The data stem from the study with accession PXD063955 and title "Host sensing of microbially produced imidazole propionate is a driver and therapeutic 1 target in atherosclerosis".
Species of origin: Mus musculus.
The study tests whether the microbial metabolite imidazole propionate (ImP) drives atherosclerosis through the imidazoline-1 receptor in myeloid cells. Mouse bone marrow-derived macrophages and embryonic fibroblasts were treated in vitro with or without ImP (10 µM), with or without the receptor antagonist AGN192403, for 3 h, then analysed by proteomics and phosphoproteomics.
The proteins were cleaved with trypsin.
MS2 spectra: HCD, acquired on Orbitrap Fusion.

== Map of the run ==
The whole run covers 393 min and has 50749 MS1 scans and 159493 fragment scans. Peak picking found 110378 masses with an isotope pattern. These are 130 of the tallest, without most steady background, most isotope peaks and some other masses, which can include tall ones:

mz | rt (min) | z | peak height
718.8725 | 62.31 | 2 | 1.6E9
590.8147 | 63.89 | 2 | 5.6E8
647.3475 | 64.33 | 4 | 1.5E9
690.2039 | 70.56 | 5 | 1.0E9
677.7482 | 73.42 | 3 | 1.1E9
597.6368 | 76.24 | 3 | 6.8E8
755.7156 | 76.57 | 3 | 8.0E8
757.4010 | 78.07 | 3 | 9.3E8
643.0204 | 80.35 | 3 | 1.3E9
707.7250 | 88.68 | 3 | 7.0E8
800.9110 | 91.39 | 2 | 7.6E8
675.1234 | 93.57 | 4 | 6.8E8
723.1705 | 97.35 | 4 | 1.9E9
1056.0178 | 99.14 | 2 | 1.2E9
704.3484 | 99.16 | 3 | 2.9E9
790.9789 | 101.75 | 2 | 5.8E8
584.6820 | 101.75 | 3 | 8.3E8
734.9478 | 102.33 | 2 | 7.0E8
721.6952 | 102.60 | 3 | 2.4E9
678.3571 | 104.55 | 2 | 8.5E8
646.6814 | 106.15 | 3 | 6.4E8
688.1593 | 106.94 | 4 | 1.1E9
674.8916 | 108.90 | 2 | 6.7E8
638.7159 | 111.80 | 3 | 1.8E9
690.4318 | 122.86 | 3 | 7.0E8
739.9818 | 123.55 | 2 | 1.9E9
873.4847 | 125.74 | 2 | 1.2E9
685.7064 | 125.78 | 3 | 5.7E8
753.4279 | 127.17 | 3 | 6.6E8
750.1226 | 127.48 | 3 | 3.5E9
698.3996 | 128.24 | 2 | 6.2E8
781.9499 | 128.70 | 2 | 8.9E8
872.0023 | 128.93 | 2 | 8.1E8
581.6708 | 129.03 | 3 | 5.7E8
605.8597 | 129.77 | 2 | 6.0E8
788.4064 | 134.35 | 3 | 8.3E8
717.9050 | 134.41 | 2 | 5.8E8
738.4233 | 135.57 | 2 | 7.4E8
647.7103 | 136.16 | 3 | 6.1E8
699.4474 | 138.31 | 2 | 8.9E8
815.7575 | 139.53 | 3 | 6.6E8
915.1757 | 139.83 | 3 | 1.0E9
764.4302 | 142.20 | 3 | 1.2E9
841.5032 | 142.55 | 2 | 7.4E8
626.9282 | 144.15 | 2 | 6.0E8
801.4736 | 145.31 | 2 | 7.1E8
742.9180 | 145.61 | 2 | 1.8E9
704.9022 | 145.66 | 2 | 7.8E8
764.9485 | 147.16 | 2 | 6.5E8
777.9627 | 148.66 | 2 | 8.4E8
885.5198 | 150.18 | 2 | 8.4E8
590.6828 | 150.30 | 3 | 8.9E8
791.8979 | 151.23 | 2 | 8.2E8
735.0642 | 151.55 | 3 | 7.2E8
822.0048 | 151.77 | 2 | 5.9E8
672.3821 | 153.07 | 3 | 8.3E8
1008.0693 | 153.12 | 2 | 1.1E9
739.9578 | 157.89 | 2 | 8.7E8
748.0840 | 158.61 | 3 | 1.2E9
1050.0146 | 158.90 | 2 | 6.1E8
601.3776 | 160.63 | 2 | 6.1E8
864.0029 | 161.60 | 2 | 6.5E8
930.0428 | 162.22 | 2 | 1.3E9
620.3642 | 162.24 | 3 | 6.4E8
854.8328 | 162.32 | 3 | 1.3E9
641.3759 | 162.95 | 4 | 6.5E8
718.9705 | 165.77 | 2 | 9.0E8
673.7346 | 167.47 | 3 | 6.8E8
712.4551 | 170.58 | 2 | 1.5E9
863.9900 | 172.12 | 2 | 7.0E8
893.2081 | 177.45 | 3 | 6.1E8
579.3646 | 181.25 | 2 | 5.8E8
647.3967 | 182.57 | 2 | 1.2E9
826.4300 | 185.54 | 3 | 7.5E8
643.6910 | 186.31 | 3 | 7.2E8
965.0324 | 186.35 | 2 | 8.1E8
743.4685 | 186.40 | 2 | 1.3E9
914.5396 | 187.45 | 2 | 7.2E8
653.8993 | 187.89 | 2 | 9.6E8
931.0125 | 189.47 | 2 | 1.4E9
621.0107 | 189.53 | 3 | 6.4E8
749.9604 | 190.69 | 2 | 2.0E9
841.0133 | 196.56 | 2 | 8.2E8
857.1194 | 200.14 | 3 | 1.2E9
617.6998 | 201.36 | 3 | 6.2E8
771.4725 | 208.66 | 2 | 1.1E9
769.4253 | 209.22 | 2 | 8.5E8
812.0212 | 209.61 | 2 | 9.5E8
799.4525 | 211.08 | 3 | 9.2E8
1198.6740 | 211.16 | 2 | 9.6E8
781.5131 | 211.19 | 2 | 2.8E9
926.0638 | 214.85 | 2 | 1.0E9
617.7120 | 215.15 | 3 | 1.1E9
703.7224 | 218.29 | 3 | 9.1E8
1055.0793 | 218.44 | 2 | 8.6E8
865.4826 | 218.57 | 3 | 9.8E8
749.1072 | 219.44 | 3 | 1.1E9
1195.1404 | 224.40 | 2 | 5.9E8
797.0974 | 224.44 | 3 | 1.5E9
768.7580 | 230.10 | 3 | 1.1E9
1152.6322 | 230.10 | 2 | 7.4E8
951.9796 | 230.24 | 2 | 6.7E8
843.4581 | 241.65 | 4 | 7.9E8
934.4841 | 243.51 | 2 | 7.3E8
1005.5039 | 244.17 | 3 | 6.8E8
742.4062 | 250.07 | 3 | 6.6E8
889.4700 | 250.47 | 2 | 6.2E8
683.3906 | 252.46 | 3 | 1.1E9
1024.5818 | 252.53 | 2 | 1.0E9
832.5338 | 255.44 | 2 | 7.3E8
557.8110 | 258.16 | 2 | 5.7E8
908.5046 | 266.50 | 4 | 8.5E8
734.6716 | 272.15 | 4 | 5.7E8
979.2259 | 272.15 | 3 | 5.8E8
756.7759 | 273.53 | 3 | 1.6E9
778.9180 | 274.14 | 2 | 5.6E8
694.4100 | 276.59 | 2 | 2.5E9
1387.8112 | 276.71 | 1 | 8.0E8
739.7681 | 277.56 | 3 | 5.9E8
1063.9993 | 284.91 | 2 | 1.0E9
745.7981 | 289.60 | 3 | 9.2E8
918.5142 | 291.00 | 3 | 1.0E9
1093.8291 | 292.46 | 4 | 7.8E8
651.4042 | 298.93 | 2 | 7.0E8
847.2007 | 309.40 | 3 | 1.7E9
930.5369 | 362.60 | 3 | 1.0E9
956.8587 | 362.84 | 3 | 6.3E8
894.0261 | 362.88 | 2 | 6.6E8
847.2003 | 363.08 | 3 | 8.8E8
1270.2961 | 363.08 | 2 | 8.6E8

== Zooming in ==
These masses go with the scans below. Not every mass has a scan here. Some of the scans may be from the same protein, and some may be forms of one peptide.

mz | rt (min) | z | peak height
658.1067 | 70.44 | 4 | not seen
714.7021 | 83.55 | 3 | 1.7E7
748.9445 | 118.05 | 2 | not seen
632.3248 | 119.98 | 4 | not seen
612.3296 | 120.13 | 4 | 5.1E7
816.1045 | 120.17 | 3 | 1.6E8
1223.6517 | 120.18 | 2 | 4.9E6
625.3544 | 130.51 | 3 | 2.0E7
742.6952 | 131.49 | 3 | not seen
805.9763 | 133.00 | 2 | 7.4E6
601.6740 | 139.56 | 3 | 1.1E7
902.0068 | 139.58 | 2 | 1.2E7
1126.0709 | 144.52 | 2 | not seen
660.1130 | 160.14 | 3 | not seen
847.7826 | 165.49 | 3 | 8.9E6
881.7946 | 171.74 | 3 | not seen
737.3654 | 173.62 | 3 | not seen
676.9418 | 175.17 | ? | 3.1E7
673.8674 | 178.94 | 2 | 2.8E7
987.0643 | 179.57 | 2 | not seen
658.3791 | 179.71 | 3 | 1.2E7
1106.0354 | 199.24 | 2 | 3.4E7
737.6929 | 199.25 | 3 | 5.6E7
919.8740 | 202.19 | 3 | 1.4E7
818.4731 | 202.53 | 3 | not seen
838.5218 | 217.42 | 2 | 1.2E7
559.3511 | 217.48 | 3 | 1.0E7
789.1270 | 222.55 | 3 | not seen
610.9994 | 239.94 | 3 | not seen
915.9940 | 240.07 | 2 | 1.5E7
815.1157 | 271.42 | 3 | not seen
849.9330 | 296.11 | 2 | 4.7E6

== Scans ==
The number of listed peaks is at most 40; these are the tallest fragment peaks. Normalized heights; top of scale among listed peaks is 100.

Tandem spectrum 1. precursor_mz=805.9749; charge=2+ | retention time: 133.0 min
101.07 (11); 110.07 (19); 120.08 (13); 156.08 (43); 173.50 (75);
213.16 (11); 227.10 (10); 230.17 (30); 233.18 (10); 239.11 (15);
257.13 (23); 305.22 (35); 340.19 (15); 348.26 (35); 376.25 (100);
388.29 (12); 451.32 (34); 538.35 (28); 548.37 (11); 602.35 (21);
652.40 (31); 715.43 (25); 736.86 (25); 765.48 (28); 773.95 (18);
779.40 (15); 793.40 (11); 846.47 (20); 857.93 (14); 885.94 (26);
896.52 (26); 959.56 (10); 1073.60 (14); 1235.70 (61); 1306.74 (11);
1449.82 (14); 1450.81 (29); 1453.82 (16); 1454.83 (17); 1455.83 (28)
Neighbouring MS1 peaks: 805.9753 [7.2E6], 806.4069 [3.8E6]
Interpretation: (+304.21)-APEIMLNSK(+304.21)
Est. probability: 99%
Lower-ranked matches: none in contention
Peak labels:
  227.10 int(PE)
  305.22 intact tag
  340.19 int(PEI)
  348.26 a1
  376.25 b1
  451.32 y1
  538.35 y2
  602.35 b3
  652.40 y3
  715.43 b4
  765.48 y4
  846.47 b5
  896.52 y5
  959.56 b6
  1073.60 b7
  1235.70 y8

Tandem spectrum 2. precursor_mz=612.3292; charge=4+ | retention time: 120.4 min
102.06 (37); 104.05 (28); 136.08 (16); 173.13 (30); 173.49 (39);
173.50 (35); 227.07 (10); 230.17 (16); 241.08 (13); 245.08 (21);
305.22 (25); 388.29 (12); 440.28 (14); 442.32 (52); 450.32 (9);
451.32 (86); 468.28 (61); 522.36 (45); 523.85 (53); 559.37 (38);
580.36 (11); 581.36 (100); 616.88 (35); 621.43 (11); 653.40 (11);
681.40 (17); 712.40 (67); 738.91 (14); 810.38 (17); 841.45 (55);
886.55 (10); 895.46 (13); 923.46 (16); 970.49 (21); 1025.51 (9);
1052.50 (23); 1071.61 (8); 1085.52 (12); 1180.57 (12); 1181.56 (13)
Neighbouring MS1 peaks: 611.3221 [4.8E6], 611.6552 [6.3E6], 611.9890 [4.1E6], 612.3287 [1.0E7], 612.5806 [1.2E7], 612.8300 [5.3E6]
Interpretation: (+304.21)-YLMEEDEDAYK(+304.21)K(+304.21)
Est. probability: 99%
Lower-ranked matches: none in contention
Peak labels:
  102.06 Imm-E
  104.05 Imm-M
  136.08 Imm-Y
  227.07 int(ED-H2O)
  245.08 int(ED)
  305.22 intact tag
  440.28 a1
  442.32 y2²⁺
  451.32 y1
  468.28 b1
  523.85 y3²⁺
  559.37 y4²⁺
  581.36 b2
  616.88 y5²⁺
  681.40 y6²⁺
  712.40 b3
  738.91 y7²⁺
  841.45 b4
  970.49 b5
  1085.52 b6

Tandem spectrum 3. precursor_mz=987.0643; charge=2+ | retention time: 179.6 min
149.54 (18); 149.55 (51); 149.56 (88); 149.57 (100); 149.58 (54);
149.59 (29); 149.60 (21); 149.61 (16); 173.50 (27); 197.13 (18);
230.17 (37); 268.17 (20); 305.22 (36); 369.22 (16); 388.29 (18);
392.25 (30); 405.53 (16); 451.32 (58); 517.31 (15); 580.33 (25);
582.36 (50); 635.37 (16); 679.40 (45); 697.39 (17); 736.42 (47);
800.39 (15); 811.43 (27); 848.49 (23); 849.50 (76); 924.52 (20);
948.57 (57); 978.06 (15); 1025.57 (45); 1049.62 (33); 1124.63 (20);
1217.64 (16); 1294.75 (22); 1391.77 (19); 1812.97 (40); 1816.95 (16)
Interpretation: (+304.21)-SSTVGLVTLNDMK(+304.21)
Est. probability: 99%
Lower-ranked matches: none in contention
Peak labels:
  305.22 intact tag
  392.25 b1
  451.32 y1
  580.33 b3
  582.36 y2
  679.40 b4
  697.39 y3
  736.42 b5
  811.43 y4
  849.50 b6
  924.52 y5
  948.57 b7
  978.06 precursor-H2O²⁺
  1025.57 y6
  1049.62 b8
  1124.63 y7
  1294.75 y9
  1391.77 b11

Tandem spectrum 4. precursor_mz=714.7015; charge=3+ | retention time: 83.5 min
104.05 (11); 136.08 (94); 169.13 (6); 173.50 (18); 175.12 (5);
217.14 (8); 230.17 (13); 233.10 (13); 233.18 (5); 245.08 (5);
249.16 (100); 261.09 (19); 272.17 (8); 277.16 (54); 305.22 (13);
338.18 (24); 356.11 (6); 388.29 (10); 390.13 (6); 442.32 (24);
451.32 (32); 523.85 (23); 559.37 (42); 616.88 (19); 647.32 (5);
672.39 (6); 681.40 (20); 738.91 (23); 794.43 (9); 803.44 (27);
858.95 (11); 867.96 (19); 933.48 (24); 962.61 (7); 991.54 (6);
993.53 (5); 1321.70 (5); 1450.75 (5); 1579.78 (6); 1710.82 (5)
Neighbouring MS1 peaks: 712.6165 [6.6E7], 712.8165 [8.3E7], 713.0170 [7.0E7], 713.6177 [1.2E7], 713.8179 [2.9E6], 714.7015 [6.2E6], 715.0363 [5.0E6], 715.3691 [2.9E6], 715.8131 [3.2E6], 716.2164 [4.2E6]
Compared with scan 2, the neutral mass is about 304.21 Da lighter. Recurring here: scan 2's y1, y2²⁺, y3²⁺, y4²⁺, y5²⁺, y6²⁺ and y7²⁺. Moved by the same mass: scan 2's b2 to 277.16.
Interpretation: YLMEEDEDAYK(+304.21)K(+304.21)
Est. probability: 99%
Lower-ranked matches: none in contention
Peak labels:
  104.05 Imm-M
  136.08 Imm-Y
  233.10 int(ME-CO)
  245.08 int(ED)
  249.16 a2
  261.09 int(ME)
  277.16 b2
  305.22 intact tag
  390.13 int(MEE)
  442.32 y2²⁺
  451.32 y1
  523.85 y3²⁺
  559.37 y4²⁺
  616.88 y5²⁺
  672.39 y6-H2O²⁺
  681.40 y6²⁺
  738.91 y7²⁺
  794.43 y8-H2O²⁺
  803.44 y8²⁺
  858.95 y9-H2O²⁺
  867.96 y9²⁺
  933.48 y10²⁺

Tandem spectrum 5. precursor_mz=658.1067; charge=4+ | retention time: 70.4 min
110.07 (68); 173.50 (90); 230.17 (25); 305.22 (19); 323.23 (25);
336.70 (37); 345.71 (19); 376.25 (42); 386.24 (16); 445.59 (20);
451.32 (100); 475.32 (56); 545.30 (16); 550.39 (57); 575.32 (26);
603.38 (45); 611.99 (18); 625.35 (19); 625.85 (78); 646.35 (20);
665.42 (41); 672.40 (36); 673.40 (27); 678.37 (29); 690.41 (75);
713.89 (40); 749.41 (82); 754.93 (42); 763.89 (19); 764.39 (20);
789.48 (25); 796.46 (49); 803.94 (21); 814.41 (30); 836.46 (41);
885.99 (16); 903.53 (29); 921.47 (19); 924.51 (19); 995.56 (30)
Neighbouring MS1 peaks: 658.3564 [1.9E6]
Interpretation: (+304.21)-AVQSVNVTHDAAHAQMDVK(+304.21)
Est. probability: 99%
Lower-ranked matches: none in contention
Peak labels:
  110.07 Imm-H
  305.22 intact tag
  376.25 b1
  451.32 y1
  475.32 b2
  550.39 y2
  603.38 b3
  611.99 b15³⁺
  665.42 y3
  672.40 b4-H2O
  678.37 b10²⁺
  690.41 b4
  713.89 b11²⁺
  749.41 b12²⁺
  763.89 y11²⁺
  764.39 y11²⁺ isotope
  789.48 b5
  796.46 y4
  814.41 y12²⁺
  903.53 b6
  924.51 y5
  995.56 y6

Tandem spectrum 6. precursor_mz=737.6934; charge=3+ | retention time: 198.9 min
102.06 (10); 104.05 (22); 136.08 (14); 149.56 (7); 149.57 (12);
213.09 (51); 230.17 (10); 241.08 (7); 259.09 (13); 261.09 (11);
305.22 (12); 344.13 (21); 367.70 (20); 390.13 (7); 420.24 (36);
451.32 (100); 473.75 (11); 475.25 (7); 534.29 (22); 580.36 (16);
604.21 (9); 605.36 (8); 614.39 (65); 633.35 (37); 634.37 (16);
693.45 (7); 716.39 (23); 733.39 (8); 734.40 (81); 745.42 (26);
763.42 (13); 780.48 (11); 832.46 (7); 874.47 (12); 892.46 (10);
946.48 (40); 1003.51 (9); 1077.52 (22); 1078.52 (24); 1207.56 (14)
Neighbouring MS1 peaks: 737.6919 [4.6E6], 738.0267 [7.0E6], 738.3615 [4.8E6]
Interpretation: (+304.21)-N(+0.98)NVTPDMMEEMYK(+304.21)
Est. probability: 95%
Lower-ranked matches: none in contention
Peak labels:
  102.06 Imm-E
  104.05 Imm-M
  136.08 Imm-Y
  213.09 int(PD)
  241.08 int(EE-H2O)
  259.09 int(EE)
  261.09 int(ME)
  305.22 intact tag
  344.13 int(PDM)
  390.13 int(MEE)
  420.24 b1
  451.32 y1
  534.29 b2
  604.21 int(PDMME)
  605.36 a3
  614.39 y2
  633.35 b3
  716.39 b4-H2O
  734.40 b4
  745.42 y3
  874.47 y4
  946.48 b6
  1003.51 y5
  1077.52 b7
  1078.52 b7 isotope

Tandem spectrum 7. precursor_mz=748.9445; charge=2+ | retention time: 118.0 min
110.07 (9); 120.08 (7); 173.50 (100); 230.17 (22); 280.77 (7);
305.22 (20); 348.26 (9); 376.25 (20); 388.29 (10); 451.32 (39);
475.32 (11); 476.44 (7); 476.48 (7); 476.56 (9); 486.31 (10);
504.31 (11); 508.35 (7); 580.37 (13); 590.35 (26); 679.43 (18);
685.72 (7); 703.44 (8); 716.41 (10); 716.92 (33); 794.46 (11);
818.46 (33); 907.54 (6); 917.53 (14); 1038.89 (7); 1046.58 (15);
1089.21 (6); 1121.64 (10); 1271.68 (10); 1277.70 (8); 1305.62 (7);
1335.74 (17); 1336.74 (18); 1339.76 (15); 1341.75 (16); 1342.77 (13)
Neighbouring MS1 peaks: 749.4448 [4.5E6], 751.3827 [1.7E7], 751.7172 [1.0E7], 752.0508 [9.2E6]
Interpretation: (+304.21)-AVDIDVEK(+304.21)
Est. probability: 99%
Lower-ranked matches: none in contention
Peak labels:
  305.22 intact tag
  348.26 a1
  376.25 b1
  451.32 y1
  475.32 b2
  580.37 y2
  590.35 b3
  679.43 y3
  703.44 b4
  794.46 y4
  818.46 b5
  917.53 b6
  1046.58 b7
  1121.64 y7

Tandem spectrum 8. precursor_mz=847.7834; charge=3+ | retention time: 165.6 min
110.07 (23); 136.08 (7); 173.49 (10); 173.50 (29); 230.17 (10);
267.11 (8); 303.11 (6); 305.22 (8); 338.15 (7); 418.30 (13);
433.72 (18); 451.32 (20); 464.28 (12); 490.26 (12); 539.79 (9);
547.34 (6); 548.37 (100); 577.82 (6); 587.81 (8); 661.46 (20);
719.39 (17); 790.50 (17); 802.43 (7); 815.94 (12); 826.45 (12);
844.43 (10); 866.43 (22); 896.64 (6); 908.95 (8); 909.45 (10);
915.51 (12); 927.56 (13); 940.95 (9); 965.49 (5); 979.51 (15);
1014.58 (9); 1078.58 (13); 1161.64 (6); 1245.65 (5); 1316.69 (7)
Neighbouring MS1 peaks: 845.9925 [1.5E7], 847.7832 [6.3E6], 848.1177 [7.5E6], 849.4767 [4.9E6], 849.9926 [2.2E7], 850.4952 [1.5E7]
Interpretation: (+304.21)-IEGDM(+15.99)IVC(+57.02)AAYAHELPK(+304.21)
Est. probability: 99%
Lower-ranked matches: none in contention
Peak labels:
  110.07 Imm-H
  136.08 Imm-Y
  267.11 int(HE)
  303.11 int(C(+57.02)AA)
  305.22 intact tag
  338.15 int(AHE)
  418.30 b1
  451.32 y1
  464.28 y5²⁺
  547.34 b2
  548.37 y2
  661.46 y3
  719.39 b4
  790.50 y4
  802.43 b5-CH4SO
  826.45 precursor-CH4SO³⁺
  866.43 b5
  915.51 b6-CH4SO
  927.56 y5
  940.95 b14²⁺
  979.51 b6
  1014.58 b7-CH4SO
  1078.58 b7
  1245.65 b9-CH4SO
  1316.69 b10-CH4SO

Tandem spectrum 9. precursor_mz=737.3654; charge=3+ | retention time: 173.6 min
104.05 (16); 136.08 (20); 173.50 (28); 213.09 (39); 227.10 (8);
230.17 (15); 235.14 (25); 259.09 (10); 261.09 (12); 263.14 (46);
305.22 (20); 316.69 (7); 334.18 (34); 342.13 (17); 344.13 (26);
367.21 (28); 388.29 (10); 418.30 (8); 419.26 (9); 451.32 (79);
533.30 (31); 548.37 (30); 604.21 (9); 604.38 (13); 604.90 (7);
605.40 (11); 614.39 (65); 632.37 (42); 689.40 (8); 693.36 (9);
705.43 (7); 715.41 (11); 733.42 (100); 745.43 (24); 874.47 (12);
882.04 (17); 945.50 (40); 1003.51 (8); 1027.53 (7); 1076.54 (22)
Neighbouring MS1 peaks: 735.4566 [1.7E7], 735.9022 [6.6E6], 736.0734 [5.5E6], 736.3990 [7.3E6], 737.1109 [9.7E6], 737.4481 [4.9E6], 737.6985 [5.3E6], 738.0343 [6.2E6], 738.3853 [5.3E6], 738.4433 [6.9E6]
Compared with scan 6, the neutral mass is about 0.98 Da lighter. Shared peaks include scan 6's y1, y2, y3, y4 and y5. Moved by the same mass: scan 6's b1 to 419.26, b2 to 533.30, b3 to 632.37, b4 to 733.42, b6 to 945.50.
Interpretation: (+304.21)-NNVTPDMMEEMYK(+304.21)
Est. probability: 99%
Lower-ranked matches: none in contention
Peak labels:
  104.05 Imm-M
  136.08 Imm-Y
  213.09 int(PD)
  259.09 int(EE)
  261.09 int(ME)
  305.22 intact tag
  344.13 int(PDM)
  419.26 b1
  451.32 y1
  533.30 b2
  604.21 int(PDMME)
  604.38 a3
  614.39 y2
  632.37 b3
  705.43 a4
  715.41 b4-H2O
  733.42 b4
  745.43 y3
  874.47 y4
  945.50 b6
  1003.51 y5
  1076.54 b7

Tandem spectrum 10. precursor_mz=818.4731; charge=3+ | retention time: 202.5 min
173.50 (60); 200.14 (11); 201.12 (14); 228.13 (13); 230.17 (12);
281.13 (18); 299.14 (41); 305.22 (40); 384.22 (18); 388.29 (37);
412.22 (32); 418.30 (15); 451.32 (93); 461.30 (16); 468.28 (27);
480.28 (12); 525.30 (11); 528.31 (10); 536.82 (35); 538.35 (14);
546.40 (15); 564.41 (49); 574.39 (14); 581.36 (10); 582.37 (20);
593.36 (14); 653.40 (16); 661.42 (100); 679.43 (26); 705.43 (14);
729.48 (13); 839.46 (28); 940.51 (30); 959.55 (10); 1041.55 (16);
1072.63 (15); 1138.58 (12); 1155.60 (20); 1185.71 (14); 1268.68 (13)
Interpretation: DLK(+304.21)PSNLLLNTTC(+57.02)DLK(+304.21)
Est. probability: 50%
Lower-ranked matches: DLK(+304.21)PSNLLINTTC(+57.02)DLK(+304.21) (50%)
Mass alone cannot separate the I and L versions.
Peak labels (first sequence):
  200.14 int(NL-CO)
  201.12 a2
  228.13 int(NL)
  281.13 int(PSN-H2O)
  299.14 int(PSN)
  305.22 intact tag
  412.22 int(PSNL)
  451.32 y1
  480.28 b6²⁺
  525.30 int(PSNLL)
  528.31 b7-NH3²⁺
  536.82 b7²⁺
  546.40 y2-H2O
  564.41 y2
  593.36 b8²⁺
  661.42 b3
  679.43 y3
  839.46 y4
  940.51 y5
  959.55 b6
  1041.55 y6
  1072.63 b7
  1138.58 y7-NH3
  1155.60 y7
  1185.71 b8
  1268.68 y8

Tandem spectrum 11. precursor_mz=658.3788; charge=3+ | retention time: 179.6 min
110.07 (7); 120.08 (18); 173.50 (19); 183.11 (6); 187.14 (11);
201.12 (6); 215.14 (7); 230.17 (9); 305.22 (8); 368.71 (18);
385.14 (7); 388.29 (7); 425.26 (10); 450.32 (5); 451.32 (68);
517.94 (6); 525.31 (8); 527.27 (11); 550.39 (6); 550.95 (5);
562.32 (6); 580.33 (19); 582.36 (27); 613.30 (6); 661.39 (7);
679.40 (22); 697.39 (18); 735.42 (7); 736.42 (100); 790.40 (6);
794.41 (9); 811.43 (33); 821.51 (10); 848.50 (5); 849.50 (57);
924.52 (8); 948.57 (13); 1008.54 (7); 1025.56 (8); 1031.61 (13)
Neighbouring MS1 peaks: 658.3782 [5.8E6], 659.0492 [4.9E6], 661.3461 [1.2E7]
The same neutral mass as scan 3, at another charge and at about the same time. The peaks in common include scan 3's b6, b7, y1, y2, y3, y4, y5 and y6.
Interpretation: (+304.21)-SSTVGLVTLNDMK(+304.21)
Est. probability: 99%
Lower-ranked matches: none in contention
Peak labels:
  183.11 int(TV-H2O)
  187.14 int(TL-CO)
  201.12 int(TV)
  215.14 int(TL)
  305.22 intact tag
  451.32 y1
  562.32 b3-H2O
  580.33 b3
  582.36 y2
  661.39 b4-H2O
  679.40 b4
  697.39 y3
  736.42 b5
  794.41 y4-NH3
  811.43 y4
  821.51 a6
  849.50 b6
  924.52 y5
  948.57 b7
  1008.54 y6-NH3
  1025.56 y6
  1031.61 b8-H2O

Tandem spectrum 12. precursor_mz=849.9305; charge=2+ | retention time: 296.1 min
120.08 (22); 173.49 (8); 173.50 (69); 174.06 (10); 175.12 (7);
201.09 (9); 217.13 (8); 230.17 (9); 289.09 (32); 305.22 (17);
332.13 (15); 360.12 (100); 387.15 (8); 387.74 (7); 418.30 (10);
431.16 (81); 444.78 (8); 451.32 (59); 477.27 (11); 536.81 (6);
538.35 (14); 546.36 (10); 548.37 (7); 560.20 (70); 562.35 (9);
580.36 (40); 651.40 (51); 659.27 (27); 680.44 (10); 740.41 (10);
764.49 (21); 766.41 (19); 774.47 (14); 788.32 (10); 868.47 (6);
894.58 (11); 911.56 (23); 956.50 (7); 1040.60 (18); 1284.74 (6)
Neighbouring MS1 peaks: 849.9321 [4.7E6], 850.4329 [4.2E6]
Interpretation: (+42.01)-MDAAEVEFLAEK(+304.21)
Est. probability: 99%
Lower-ranked matches: none in contention
Peak labels:
  120.08 Imm-F
  174.06 b1
  201.09 int(AE)
  289.09 b2
  305.22 intact tag
  332.13 a3
  360.12 b3
  387.15 int(DAAE)
  431.16 b4
  451.32 y1
  560.20 b5
  562.35 y2-H2O
  580.36 y2
  651.40 y3
  659.27 b6
  764.49 y4
  788.32 b7
  911.56 y5
  1040.60 y6

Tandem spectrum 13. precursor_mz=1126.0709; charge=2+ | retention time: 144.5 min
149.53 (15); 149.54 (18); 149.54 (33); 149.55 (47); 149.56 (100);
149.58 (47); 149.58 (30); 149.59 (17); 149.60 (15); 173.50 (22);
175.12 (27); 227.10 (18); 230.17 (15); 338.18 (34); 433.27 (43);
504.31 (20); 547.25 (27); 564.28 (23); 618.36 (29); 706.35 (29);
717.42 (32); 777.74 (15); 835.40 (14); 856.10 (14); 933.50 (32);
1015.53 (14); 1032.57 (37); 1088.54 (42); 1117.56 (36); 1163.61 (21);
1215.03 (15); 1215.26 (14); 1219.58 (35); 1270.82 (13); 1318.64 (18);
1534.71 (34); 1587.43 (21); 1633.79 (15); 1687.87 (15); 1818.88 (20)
Interpretation: (+304.21)-QANVSEVMGPVEAAPEYR
Est. probability: 99%
Lower-ranked matches: none in contention
Peak labels:
  175.12 y1
  227.10 int(PE)
  338.18 y2
  433.27 b1
  504.31 b2
  547.25 y4-NH3
  564.28 y4
  618.36 b3
  706.35 y6
  717.42 b4
  835.40 y7
  933.50 b6
  1032.57 b7
  1088.54 y10
  1117.56 precursor-NH3²⁺
  1163.61 b8
  1219.58 y11
  1318.64 y12
  1534.71 y14
  1633.79 y15
  1687.87 b14
  1818.88 y17

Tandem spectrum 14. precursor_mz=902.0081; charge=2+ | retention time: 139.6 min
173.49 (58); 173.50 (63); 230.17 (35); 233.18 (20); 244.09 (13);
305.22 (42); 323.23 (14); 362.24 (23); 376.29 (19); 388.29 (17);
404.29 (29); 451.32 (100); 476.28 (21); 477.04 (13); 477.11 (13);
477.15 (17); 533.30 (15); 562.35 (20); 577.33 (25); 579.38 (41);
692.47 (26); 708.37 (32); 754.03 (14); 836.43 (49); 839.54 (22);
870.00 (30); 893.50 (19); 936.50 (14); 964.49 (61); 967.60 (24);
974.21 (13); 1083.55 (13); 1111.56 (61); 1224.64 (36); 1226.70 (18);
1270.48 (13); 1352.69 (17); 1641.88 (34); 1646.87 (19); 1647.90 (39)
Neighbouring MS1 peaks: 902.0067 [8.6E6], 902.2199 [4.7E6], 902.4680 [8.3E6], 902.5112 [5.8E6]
Interpretation: (+304.21)-GNTMQQFLQK(+304.21)
Est. probability: 99%
Lower-ranked matches: none in contention
Peak labels:
  305.22 intact tag
  362.24 b1
  451.32 y1
  476.28 b2
  562.35 y2-NH3
  577.33 b3
  579.38 y2
  692.47 y3
  708.37 b4
  836.43 b5
  839.54 y4
  893.50 precursor-NH3²⁺
  936.50 a6
  964.49 b6
  967.60 y5
  1111.56 b7
  1224.64 b8
  1226.70 y7
  1352.69 b9

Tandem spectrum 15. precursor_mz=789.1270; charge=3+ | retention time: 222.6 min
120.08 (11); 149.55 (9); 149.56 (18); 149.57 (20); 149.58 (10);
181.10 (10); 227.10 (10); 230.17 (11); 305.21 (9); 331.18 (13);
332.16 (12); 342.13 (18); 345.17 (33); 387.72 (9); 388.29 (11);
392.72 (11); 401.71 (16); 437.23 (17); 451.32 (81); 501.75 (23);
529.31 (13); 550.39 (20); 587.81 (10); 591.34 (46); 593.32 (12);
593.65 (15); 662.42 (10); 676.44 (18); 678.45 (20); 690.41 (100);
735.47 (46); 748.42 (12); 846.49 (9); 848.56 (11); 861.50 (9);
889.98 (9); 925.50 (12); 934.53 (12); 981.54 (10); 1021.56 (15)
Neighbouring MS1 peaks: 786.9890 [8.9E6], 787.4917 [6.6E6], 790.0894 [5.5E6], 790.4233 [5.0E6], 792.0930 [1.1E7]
Interpretation: (+304.21)-SAGAVPFSPTLGQIGGAVK(+304.21)
Est. probability: 99%
Lower-ranked matches: none in contention
Peak labels:
  120.08 Imm-F
  305.21 intact tag
  332.16 int(PFS)
  451.32 y1
  550.39 y2
  591.34 b4
  662.42 a5
  678.45 y4
  690.41 b5
  735.47 y5
  848.56 y6
  934.53 b7
  1021.56 b8

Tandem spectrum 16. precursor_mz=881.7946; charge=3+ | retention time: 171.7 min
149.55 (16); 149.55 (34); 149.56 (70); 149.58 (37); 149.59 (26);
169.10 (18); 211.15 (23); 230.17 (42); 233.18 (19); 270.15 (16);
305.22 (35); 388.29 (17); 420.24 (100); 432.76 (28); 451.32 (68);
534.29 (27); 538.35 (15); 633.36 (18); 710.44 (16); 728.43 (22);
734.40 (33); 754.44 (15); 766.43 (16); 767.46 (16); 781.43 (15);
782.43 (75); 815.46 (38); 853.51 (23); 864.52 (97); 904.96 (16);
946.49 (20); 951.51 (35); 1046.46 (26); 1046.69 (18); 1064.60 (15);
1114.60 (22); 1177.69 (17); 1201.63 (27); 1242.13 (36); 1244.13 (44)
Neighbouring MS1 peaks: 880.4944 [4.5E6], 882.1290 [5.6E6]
Compared with scan 6, the neutral mass is about 432.30 Da heavier. Recurring here: scan 6's b1, b2, b3, b4, b6 and y1. Shifted by that mass: that scan's y2 to 1046.69 (y3 here).
Interpretation: (+304.21)-N(+0.98)NVTPDMMEEMYK(+304.21)K(+304.21)
Est. probability: 95%
Lower-ranked matches: none in contention
Peak labels:
  305.22 intact tag
  420.24 b1
  451.32 y1
  534.29 b2
  633.36 b3
  734.40 b4
  946.49 b6
  1046.69 y3

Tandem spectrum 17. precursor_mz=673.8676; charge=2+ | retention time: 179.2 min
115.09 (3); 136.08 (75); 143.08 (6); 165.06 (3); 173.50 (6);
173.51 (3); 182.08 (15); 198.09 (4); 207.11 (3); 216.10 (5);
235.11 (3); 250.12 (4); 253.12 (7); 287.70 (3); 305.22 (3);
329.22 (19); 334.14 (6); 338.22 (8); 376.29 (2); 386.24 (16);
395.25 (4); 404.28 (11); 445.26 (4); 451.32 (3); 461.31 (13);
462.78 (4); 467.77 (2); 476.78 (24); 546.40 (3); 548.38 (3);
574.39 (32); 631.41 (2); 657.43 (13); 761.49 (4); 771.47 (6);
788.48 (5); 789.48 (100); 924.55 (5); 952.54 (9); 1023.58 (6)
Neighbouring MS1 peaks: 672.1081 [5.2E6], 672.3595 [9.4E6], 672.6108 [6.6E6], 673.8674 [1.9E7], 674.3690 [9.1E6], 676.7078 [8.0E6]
Interpretation: (+304.21)-VGLTNYAAAY
Est. probability: 99%
Lower-ranked matches: none in contention
Peak labels:
  115.09 int(AA-CO)
  136.08 Imm-Y
  143.08 int(AA)
  182.08 y1
  198.09 int(TN-H2O)
  216.10 int(TN)
  235.11 y2-H2O
  253.12 y2
  305.22 intact tag
  376.29 a1
  404.28 b1
  461.31 b2
  546.40 a3
  574.39 b3
  657.43 b4-H2O
  761.49 a5
  771.47 b5-H2O
  789.48 b5
  924.55 a6
  952.54 b6
  1023.58 b7

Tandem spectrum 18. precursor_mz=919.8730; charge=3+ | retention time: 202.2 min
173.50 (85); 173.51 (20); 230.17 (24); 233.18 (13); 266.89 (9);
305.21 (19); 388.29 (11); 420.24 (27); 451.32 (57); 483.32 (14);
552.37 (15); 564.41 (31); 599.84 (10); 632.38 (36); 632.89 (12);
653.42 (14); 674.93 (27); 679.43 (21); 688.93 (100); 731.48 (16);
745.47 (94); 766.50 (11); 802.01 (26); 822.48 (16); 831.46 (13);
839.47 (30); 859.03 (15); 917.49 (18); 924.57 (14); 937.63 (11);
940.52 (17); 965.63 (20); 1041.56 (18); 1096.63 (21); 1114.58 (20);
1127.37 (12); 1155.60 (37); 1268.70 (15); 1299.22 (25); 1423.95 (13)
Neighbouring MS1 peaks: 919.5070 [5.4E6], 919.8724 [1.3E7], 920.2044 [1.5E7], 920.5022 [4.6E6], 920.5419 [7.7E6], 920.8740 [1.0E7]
Interpretation: (+304.21)-DLK(+304.21)PSNLLLNTTC(+57.02)DLK(+304.21)
Est. probability: 50%
Lower-ranked matches: (+304.21)-DLK(+304.21)PSNLLINTTC(+57.02)DLK(+304.21) (50%)
Mass alone cannot separate the I and L versions.
Peak labels (first sequence):
  305.21 intact tag
  420.24 b1
  451.32 y1
  483.32 b3²⁺
  564.41 y2
  632.38 b6²⁺
  679.43 y3
  688.93 b7²⁺
  745.47 b8²⁺
  802.01 b9²⁺
  839.47 y4
  859.03 b10²⁺
  937.63 a3
  940.52 y5
  965.63 b3
  1041.56 y6
  1155.60 y7

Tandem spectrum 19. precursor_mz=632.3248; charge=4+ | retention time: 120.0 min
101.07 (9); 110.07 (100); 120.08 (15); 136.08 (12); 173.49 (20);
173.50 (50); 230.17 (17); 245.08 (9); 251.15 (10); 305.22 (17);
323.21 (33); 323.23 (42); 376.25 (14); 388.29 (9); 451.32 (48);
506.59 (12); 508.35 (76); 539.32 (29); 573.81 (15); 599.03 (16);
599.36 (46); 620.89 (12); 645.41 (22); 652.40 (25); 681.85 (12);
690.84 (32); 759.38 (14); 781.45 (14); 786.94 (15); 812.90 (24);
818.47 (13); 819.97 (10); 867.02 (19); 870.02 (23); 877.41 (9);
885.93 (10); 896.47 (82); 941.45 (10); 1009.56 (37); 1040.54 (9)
Interpretation: (+304.21)-AYLEDLHSEFDEQHGK(+304.21)
Est. probability: 99%
Lower-ranked matches: none in contention
Peak labels:
  101.07 Imm-Q
  110.07 Imm-H
  120.08 Imm-F
  136.08 Imm-Y
  245.08 int(ED)
  251.15 int(LH)
  305.22 intact tag
  323.21 y3²⁺
  376.25 b1
  451.32 y1
  506.59 y10³⁺
  508.35 y2
  539.32 b2
  573.81 b7²⁺
  645.41 y3
  652.40 b3
  681.85 b9²⁺
  690.84 y9²⁺
  759.38 y10²⁺
  781.45 b4
  812.90 b11²⁺
  896.47 b5
  941.45 b13²⁺
  1009.56 b6

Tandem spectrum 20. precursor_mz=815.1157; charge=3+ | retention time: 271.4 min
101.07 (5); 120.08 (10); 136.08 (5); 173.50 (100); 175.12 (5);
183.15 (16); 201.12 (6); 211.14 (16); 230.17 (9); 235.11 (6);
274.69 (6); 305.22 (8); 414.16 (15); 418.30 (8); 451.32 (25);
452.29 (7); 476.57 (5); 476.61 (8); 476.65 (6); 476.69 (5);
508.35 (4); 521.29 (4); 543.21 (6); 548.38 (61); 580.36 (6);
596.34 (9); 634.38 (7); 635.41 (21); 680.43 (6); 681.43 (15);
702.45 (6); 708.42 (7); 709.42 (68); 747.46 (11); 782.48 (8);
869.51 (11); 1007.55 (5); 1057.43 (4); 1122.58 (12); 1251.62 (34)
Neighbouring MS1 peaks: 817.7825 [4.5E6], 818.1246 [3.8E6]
Interpretation: (+304.21)-FSGLPSNDEPILSFSPK(+304.21)
Est. probability: 99%
Lower-ranked matches: none in contention
Peak labels:
  120.08 Imm-F
  183.15 int(LP-CO)
  201.12 int(LS)
  211.14 int(LP)
  235.11 int(SF)
  274.69 y2²⁺
  305.22 intact tag
  414.16 int(PSND)
  451.32 y1
  452.29 b1
  543.21 int(PSNDE)
  548.38 y2
  596.34 b3
  635.41 y3
  681.43 a4
  709.42 b4
  782.48 y4
  869.51 y5
  1007.55 b7
  1122.58 b8
  1251.62 b9

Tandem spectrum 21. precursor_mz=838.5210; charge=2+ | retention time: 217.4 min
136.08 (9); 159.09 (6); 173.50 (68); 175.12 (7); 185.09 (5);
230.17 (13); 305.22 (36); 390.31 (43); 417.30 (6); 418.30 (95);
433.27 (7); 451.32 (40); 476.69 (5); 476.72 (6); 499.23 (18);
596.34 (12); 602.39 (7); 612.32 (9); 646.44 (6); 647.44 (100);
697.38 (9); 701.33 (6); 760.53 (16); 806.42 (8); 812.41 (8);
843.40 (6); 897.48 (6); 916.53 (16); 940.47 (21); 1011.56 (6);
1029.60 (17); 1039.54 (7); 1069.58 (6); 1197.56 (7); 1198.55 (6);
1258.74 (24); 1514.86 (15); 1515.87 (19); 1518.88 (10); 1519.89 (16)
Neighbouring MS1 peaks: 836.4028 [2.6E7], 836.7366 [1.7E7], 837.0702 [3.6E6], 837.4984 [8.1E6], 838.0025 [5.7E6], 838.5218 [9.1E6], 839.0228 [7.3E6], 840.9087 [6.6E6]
Interpretation: (+304.21)-IPSWQIPVK(+304.21)
Est. probability: 99%
Lower-ranked matches: none in contention
Peak labels:
  159.09 Imm-W
  185.09 int(PS)
  305.22 intact tag
  390.31 a1
  418.30 b1
  451.32 y1
  499.23 int(PSWQ)
  602.39 b3
  612.32 int(PSWQI)
  647.44 y3
  760.53 y4
  916.53 b5
  1029.60 b6

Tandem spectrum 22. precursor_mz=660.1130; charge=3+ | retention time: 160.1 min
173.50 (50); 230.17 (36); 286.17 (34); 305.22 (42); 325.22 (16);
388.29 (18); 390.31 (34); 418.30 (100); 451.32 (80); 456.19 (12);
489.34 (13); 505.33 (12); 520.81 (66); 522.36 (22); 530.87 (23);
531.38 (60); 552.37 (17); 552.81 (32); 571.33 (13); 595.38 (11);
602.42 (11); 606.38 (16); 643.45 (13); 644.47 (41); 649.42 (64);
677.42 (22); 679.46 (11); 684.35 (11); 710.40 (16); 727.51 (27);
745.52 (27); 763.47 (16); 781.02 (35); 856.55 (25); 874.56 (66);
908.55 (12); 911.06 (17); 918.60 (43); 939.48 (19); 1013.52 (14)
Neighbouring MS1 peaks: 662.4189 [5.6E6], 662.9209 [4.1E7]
Interpretation: (+304.21)-LPLK(+304.21)PSLVAK(+304.21)
Est. probability: 98%
Lower-ranked matches: none in contention
Peak labels:
  305.22 intact tag
  390.31 a1
  418.30 b1
  451.32 y1
  505.33 y2-NH3
  522.36 y2
  530.87 b4²⁺
  643.45 int(PLK(+304.21))
  679.46 b7²⁺
  781.02 y9²⁺
  918.60 y6

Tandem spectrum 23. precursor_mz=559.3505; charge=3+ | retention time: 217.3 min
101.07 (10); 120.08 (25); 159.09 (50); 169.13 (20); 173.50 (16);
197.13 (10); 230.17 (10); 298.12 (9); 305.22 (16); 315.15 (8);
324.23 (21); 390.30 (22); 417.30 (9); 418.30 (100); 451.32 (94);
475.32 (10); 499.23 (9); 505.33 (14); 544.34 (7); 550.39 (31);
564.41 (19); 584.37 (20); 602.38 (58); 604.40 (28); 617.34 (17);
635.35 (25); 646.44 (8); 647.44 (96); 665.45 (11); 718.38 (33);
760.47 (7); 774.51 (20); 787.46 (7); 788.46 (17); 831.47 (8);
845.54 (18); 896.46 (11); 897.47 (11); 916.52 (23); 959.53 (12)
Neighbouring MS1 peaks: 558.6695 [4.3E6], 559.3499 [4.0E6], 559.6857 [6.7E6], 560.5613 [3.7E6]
Same neutral mass as scan 21, in a different charge state and at about the same time. The peaks in common include that scan's b1, b3, b5, y1 and y3.
Interpretation: (+304.21)-IPSWQIPVK(+304.21)
Est. probability: 99%
Lower-ranked matches: none in contention
Peak labels:
  101.07 Imm-Q
  159.09 Imm-W
  169.13 int(PV-CO)
  197.13 int(PV)
  305.22 intact tag
  315.15 int(WQ)
  324.23 y3²⁺
  390.30 a1
  418.30 b1
  451.32 y1
  499.23 int(PSWQ)
  550.39 y2
  584.37 b3-H2O
  602.38 b3
  647.44 y3
  760.47 a4
  788.46 b4
  916.52 b5
Likely co-fragmented peptide: (+304.21)-LSVLGAITSVQQR (3+), giving b2 505.33, b3 604.40, y5 617.34, y6 718.38, b5 774.51, y7 831.47, b6 845.54, y9 959.53

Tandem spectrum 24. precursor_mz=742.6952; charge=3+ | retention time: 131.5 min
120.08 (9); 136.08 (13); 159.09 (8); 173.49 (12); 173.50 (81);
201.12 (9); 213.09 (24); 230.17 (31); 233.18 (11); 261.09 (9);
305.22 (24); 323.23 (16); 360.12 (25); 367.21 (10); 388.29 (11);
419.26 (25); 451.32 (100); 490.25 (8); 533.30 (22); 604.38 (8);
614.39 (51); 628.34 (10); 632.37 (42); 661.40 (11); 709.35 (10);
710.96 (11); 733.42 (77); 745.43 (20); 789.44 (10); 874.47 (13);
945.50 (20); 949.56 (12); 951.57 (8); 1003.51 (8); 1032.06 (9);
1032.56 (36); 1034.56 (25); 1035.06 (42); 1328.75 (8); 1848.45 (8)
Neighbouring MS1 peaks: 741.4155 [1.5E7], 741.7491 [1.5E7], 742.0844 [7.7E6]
Against scan 9, this peptide measures about 15.99 Da heavier. Recurring here: that scan's b3, b4, b6, y1, y2, y3, y4 and y5.
Interpretation: (+304.21)-NNVTPDMM(+15.99)EEMYK(+304.21)
Est. probability: 55%
Lower-ranked matches: (+304.21)-NNVTPDM(+15.99)MEEMYK(+304.21) (45%)
The doubt is over which residue is modified.
Peak labels (first sequence):
  136.08 Imm-Y
  201.12 int(VT)
  213.09 int(PD)
  261.09 int(EM)
  305.22 intact tag
  419.26 b1
  451.32 y1
  533.30 b2
  604.38 a3
  614.39 y2
  632.37 b3
  733.42 b4
  745.43 y3
  874.47 y4
  945.50 b6
  1003.51 y5

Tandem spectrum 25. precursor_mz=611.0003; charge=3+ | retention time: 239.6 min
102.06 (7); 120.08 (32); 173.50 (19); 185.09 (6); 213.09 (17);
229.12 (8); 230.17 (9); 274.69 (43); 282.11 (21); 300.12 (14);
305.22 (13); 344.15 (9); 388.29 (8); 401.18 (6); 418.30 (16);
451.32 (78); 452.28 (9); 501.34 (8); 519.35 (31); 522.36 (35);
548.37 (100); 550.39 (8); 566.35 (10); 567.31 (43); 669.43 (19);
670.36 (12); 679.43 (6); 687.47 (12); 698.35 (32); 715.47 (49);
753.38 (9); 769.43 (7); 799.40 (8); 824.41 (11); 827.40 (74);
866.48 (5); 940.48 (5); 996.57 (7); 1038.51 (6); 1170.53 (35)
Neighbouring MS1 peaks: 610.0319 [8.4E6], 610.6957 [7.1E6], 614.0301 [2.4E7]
Interpretation: (+304.21)-FDMELDDLPK(+304.21)
Est. probability: 99%
Lower-ranked matches: none in contention
Peak labels:
  102.06 Imm-E
  120.08 Imm-F
  229.12 int(LD)
  274.69 y2²⁺
  305.22 intact tag
  344.15 int(LDD)
  451.32 y1
  452.28 b1
  548.37 y2
  567.31 b2
  670.36 a3
  698.35 b3
  799.40 a4
  827.40 b4
  940.48 b5
  1170.53 b7

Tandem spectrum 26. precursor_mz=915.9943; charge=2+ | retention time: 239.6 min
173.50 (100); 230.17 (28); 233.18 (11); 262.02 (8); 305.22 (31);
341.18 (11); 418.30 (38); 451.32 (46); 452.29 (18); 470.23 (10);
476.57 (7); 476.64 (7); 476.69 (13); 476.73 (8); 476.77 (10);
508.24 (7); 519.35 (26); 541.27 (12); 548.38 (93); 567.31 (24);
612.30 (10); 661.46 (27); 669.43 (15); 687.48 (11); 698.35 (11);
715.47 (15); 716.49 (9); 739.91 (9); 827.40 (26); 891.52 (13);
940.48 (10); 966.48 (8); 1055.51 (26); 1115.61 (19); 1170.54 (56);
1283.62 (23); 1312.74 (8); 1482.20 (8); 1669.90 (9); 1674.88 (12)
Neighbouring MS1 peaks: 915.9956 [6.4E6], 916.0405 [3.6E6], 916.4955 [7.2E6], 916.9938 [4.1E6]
Same neutral mass as scan 25, in a different charge state and at about the same time. The peaks in common include scan 25's b1, b2, b3, b4, b5, b7, y1 and y2.
Interpretation: (+304.21)-FDMELDDLPK(+304.21)
Est. probability: 99%
Lower-ranked matches: none in contention
Peak labels:
  305.22 intact tag
  451.32 y1
  452.29 b1
  548.38 y2
  567.31 b2
  661.46 y3
  698.35 b3
  827.40 b4
  891.52 y5
  940.48 b5
  1055.51 b6
  1170.54 b7
  1283.62 b8

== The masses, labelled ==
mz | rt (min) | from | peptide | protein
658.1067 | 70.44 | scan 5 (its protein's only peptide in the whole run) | (+304.21)-AVQSVNVTHDAAHAQMDVK(+304.21) | Sgsm3 (rests on one peptide)
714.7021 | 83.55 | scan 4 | YLMEEDEDAYK(+304.21)K(+304.21) | Rpl5
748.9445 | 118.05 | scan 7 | (+304.21)-AVDIDVEK(+304.21) | Pik3c2a
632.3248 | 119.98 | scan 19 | (+304.21)-AYLEDLHSEFDEQHGK(+304.21) | Sec22b
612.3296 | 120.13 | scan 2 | (+304.21)-YLMEEDEDAYK(+304.21)K(+304.21) | Rpl5
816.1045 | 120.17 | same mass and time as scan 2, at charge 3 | (+304.21)-YLMEEDEDAYK(+304.21)K(+304.21) | Rpl5
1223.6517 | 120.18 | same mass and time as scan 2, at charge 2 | (+304.21)-YLMEEDEDAYK(+304.21)K(+304.21) | Rpl5
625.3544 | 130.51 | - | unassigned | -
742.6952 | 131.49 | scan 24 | (+304.21)-NNVTPDMM(+15.99)EEMYK(+304.21) (site uncertain) | Rpl5
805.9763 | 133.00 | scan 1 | (+304.21)-APEIMLNSK(+304.21) | Mapk1 (or a close relative)
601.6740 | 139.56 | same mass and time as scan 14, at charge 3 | (+304.21)-GNTMQQFLQK(+304.21) | Fam50a
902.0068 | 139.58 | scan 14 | (+304.21)-GNTMQQFLQK(+304.21) | Fam50a
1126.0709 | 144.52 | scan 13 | (+304.21)-QANVSEVMGPVEAAPEYR | Prpf31
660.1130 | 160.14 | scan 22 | (+304.21)-LPLK(+304.21)PSLVAK(+304.21) | Pik3c2a
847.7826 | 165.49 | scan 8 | (+304.21)-IEGDM(+15.99)IVC(+57.02)AAYAHELPK(+304.21) | Rpl5
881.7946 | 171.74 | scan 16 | (+304.21)-N(+0.98)NVTPDMMEEMYK(+304.21)K(+304.21) | Rpl5
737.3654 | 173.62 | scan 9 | (+304.21)-NNVTPDMMEEMYK(+304.21) | Rpl5
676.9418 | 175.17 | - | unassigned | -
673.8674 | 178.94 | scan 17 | (+304.21)-VGLTNYAAAY | Rpl5
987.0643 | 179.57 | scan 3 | (+304.21)-SSTVGLVTLNDMK(+304.21) | Fam50a (or a close relative)
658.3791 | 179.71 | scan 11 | (+304.21)-SSTVGLVTLNDMK(+304.21) | Fam50a (or a close relative)
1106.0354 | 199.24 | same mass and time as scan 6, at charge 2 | (+304.21)-N(+0.98)NVTPDMMEEMYK(+304.21) | Rpl5
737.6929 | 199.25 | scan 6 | (+304.21)-N(+0.98)NVTPDMMEEMYK(+304.21) | Rpl5
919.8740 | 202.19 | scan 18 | (+304.21)-DLK(+304.21)PSNLLLNTTC(+57.02)DLK(+304.21) (I or L uncertain) | Mapk1 (or a close relative)
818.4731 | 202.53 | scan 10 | DLK(+304.21)PSNLLLNTTC(+57.02)DLK(+304.21) (I or L uncertain) | Mapk1 (or a close relative)
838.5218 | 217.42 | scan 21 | (+304.21)-IPSWQIPVK(+304.21) | Pex14
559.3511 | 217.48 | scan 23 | (+304.21)-IPSWQIPVK(+304.21) | Pex14
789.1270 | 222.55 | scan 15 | (+304.21)-SAGAVPFSPTLGQIGGAVK(+304.21) | Pik3c2a
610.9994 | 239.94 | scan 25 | (+304.21)-FDMELDDLPK(+304.21) | Mapk1 (or a close relative)
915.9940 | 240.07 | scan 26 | (+304.21)-FDMELDDLPK(+304.21) | Mapk1 (or a close relative)
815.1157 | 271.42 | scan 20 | (+304.21)-FSGLPSNDEPILSFSPK(+304.21) | Pik3c2a
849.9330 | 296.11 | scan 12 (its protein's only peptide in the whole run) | (+42.01)-MDAAEVEFLAEK(+304.21) | Gins2 (rests on one peptide)

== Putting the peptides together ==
- Scans 1, 10, 18, 25 and 26: 3 peptides of Mitogen-activated protein kinase 1 (Mapk1, P63085). These scans cover residues 147-162, 193-201 and 329-338 of its 358 residues. Each could also come from a close relative.
- Scans 2, 4, 6, 8, 9, 16, 17 and 24: 5 peptides of Large ribosomal subunit protein uL18 (Rpl5, P47962). These scans cover residues 69-85, 90-99, 210-221 and 229-242 of its 297 residues.
- Scans 3, 11 and 14: 2 peptides of Protein FAM50A (Fam50a, Q9WV03). These scans cover residues 62-74 and 220-229 of its 339 residues. 1 of the peptides could also come from a close relative.
- Scans 7, 15, 20 and 22: 4 peptides of Phosphatidylinositol 4-phosphate 3-kinase C2 domain-containing subunit alpha (Pik3c2a, Q61194). These scans cover residues 87-94, 1093-1102, 1398-1414 and 1546-1564 of its 1686 residues.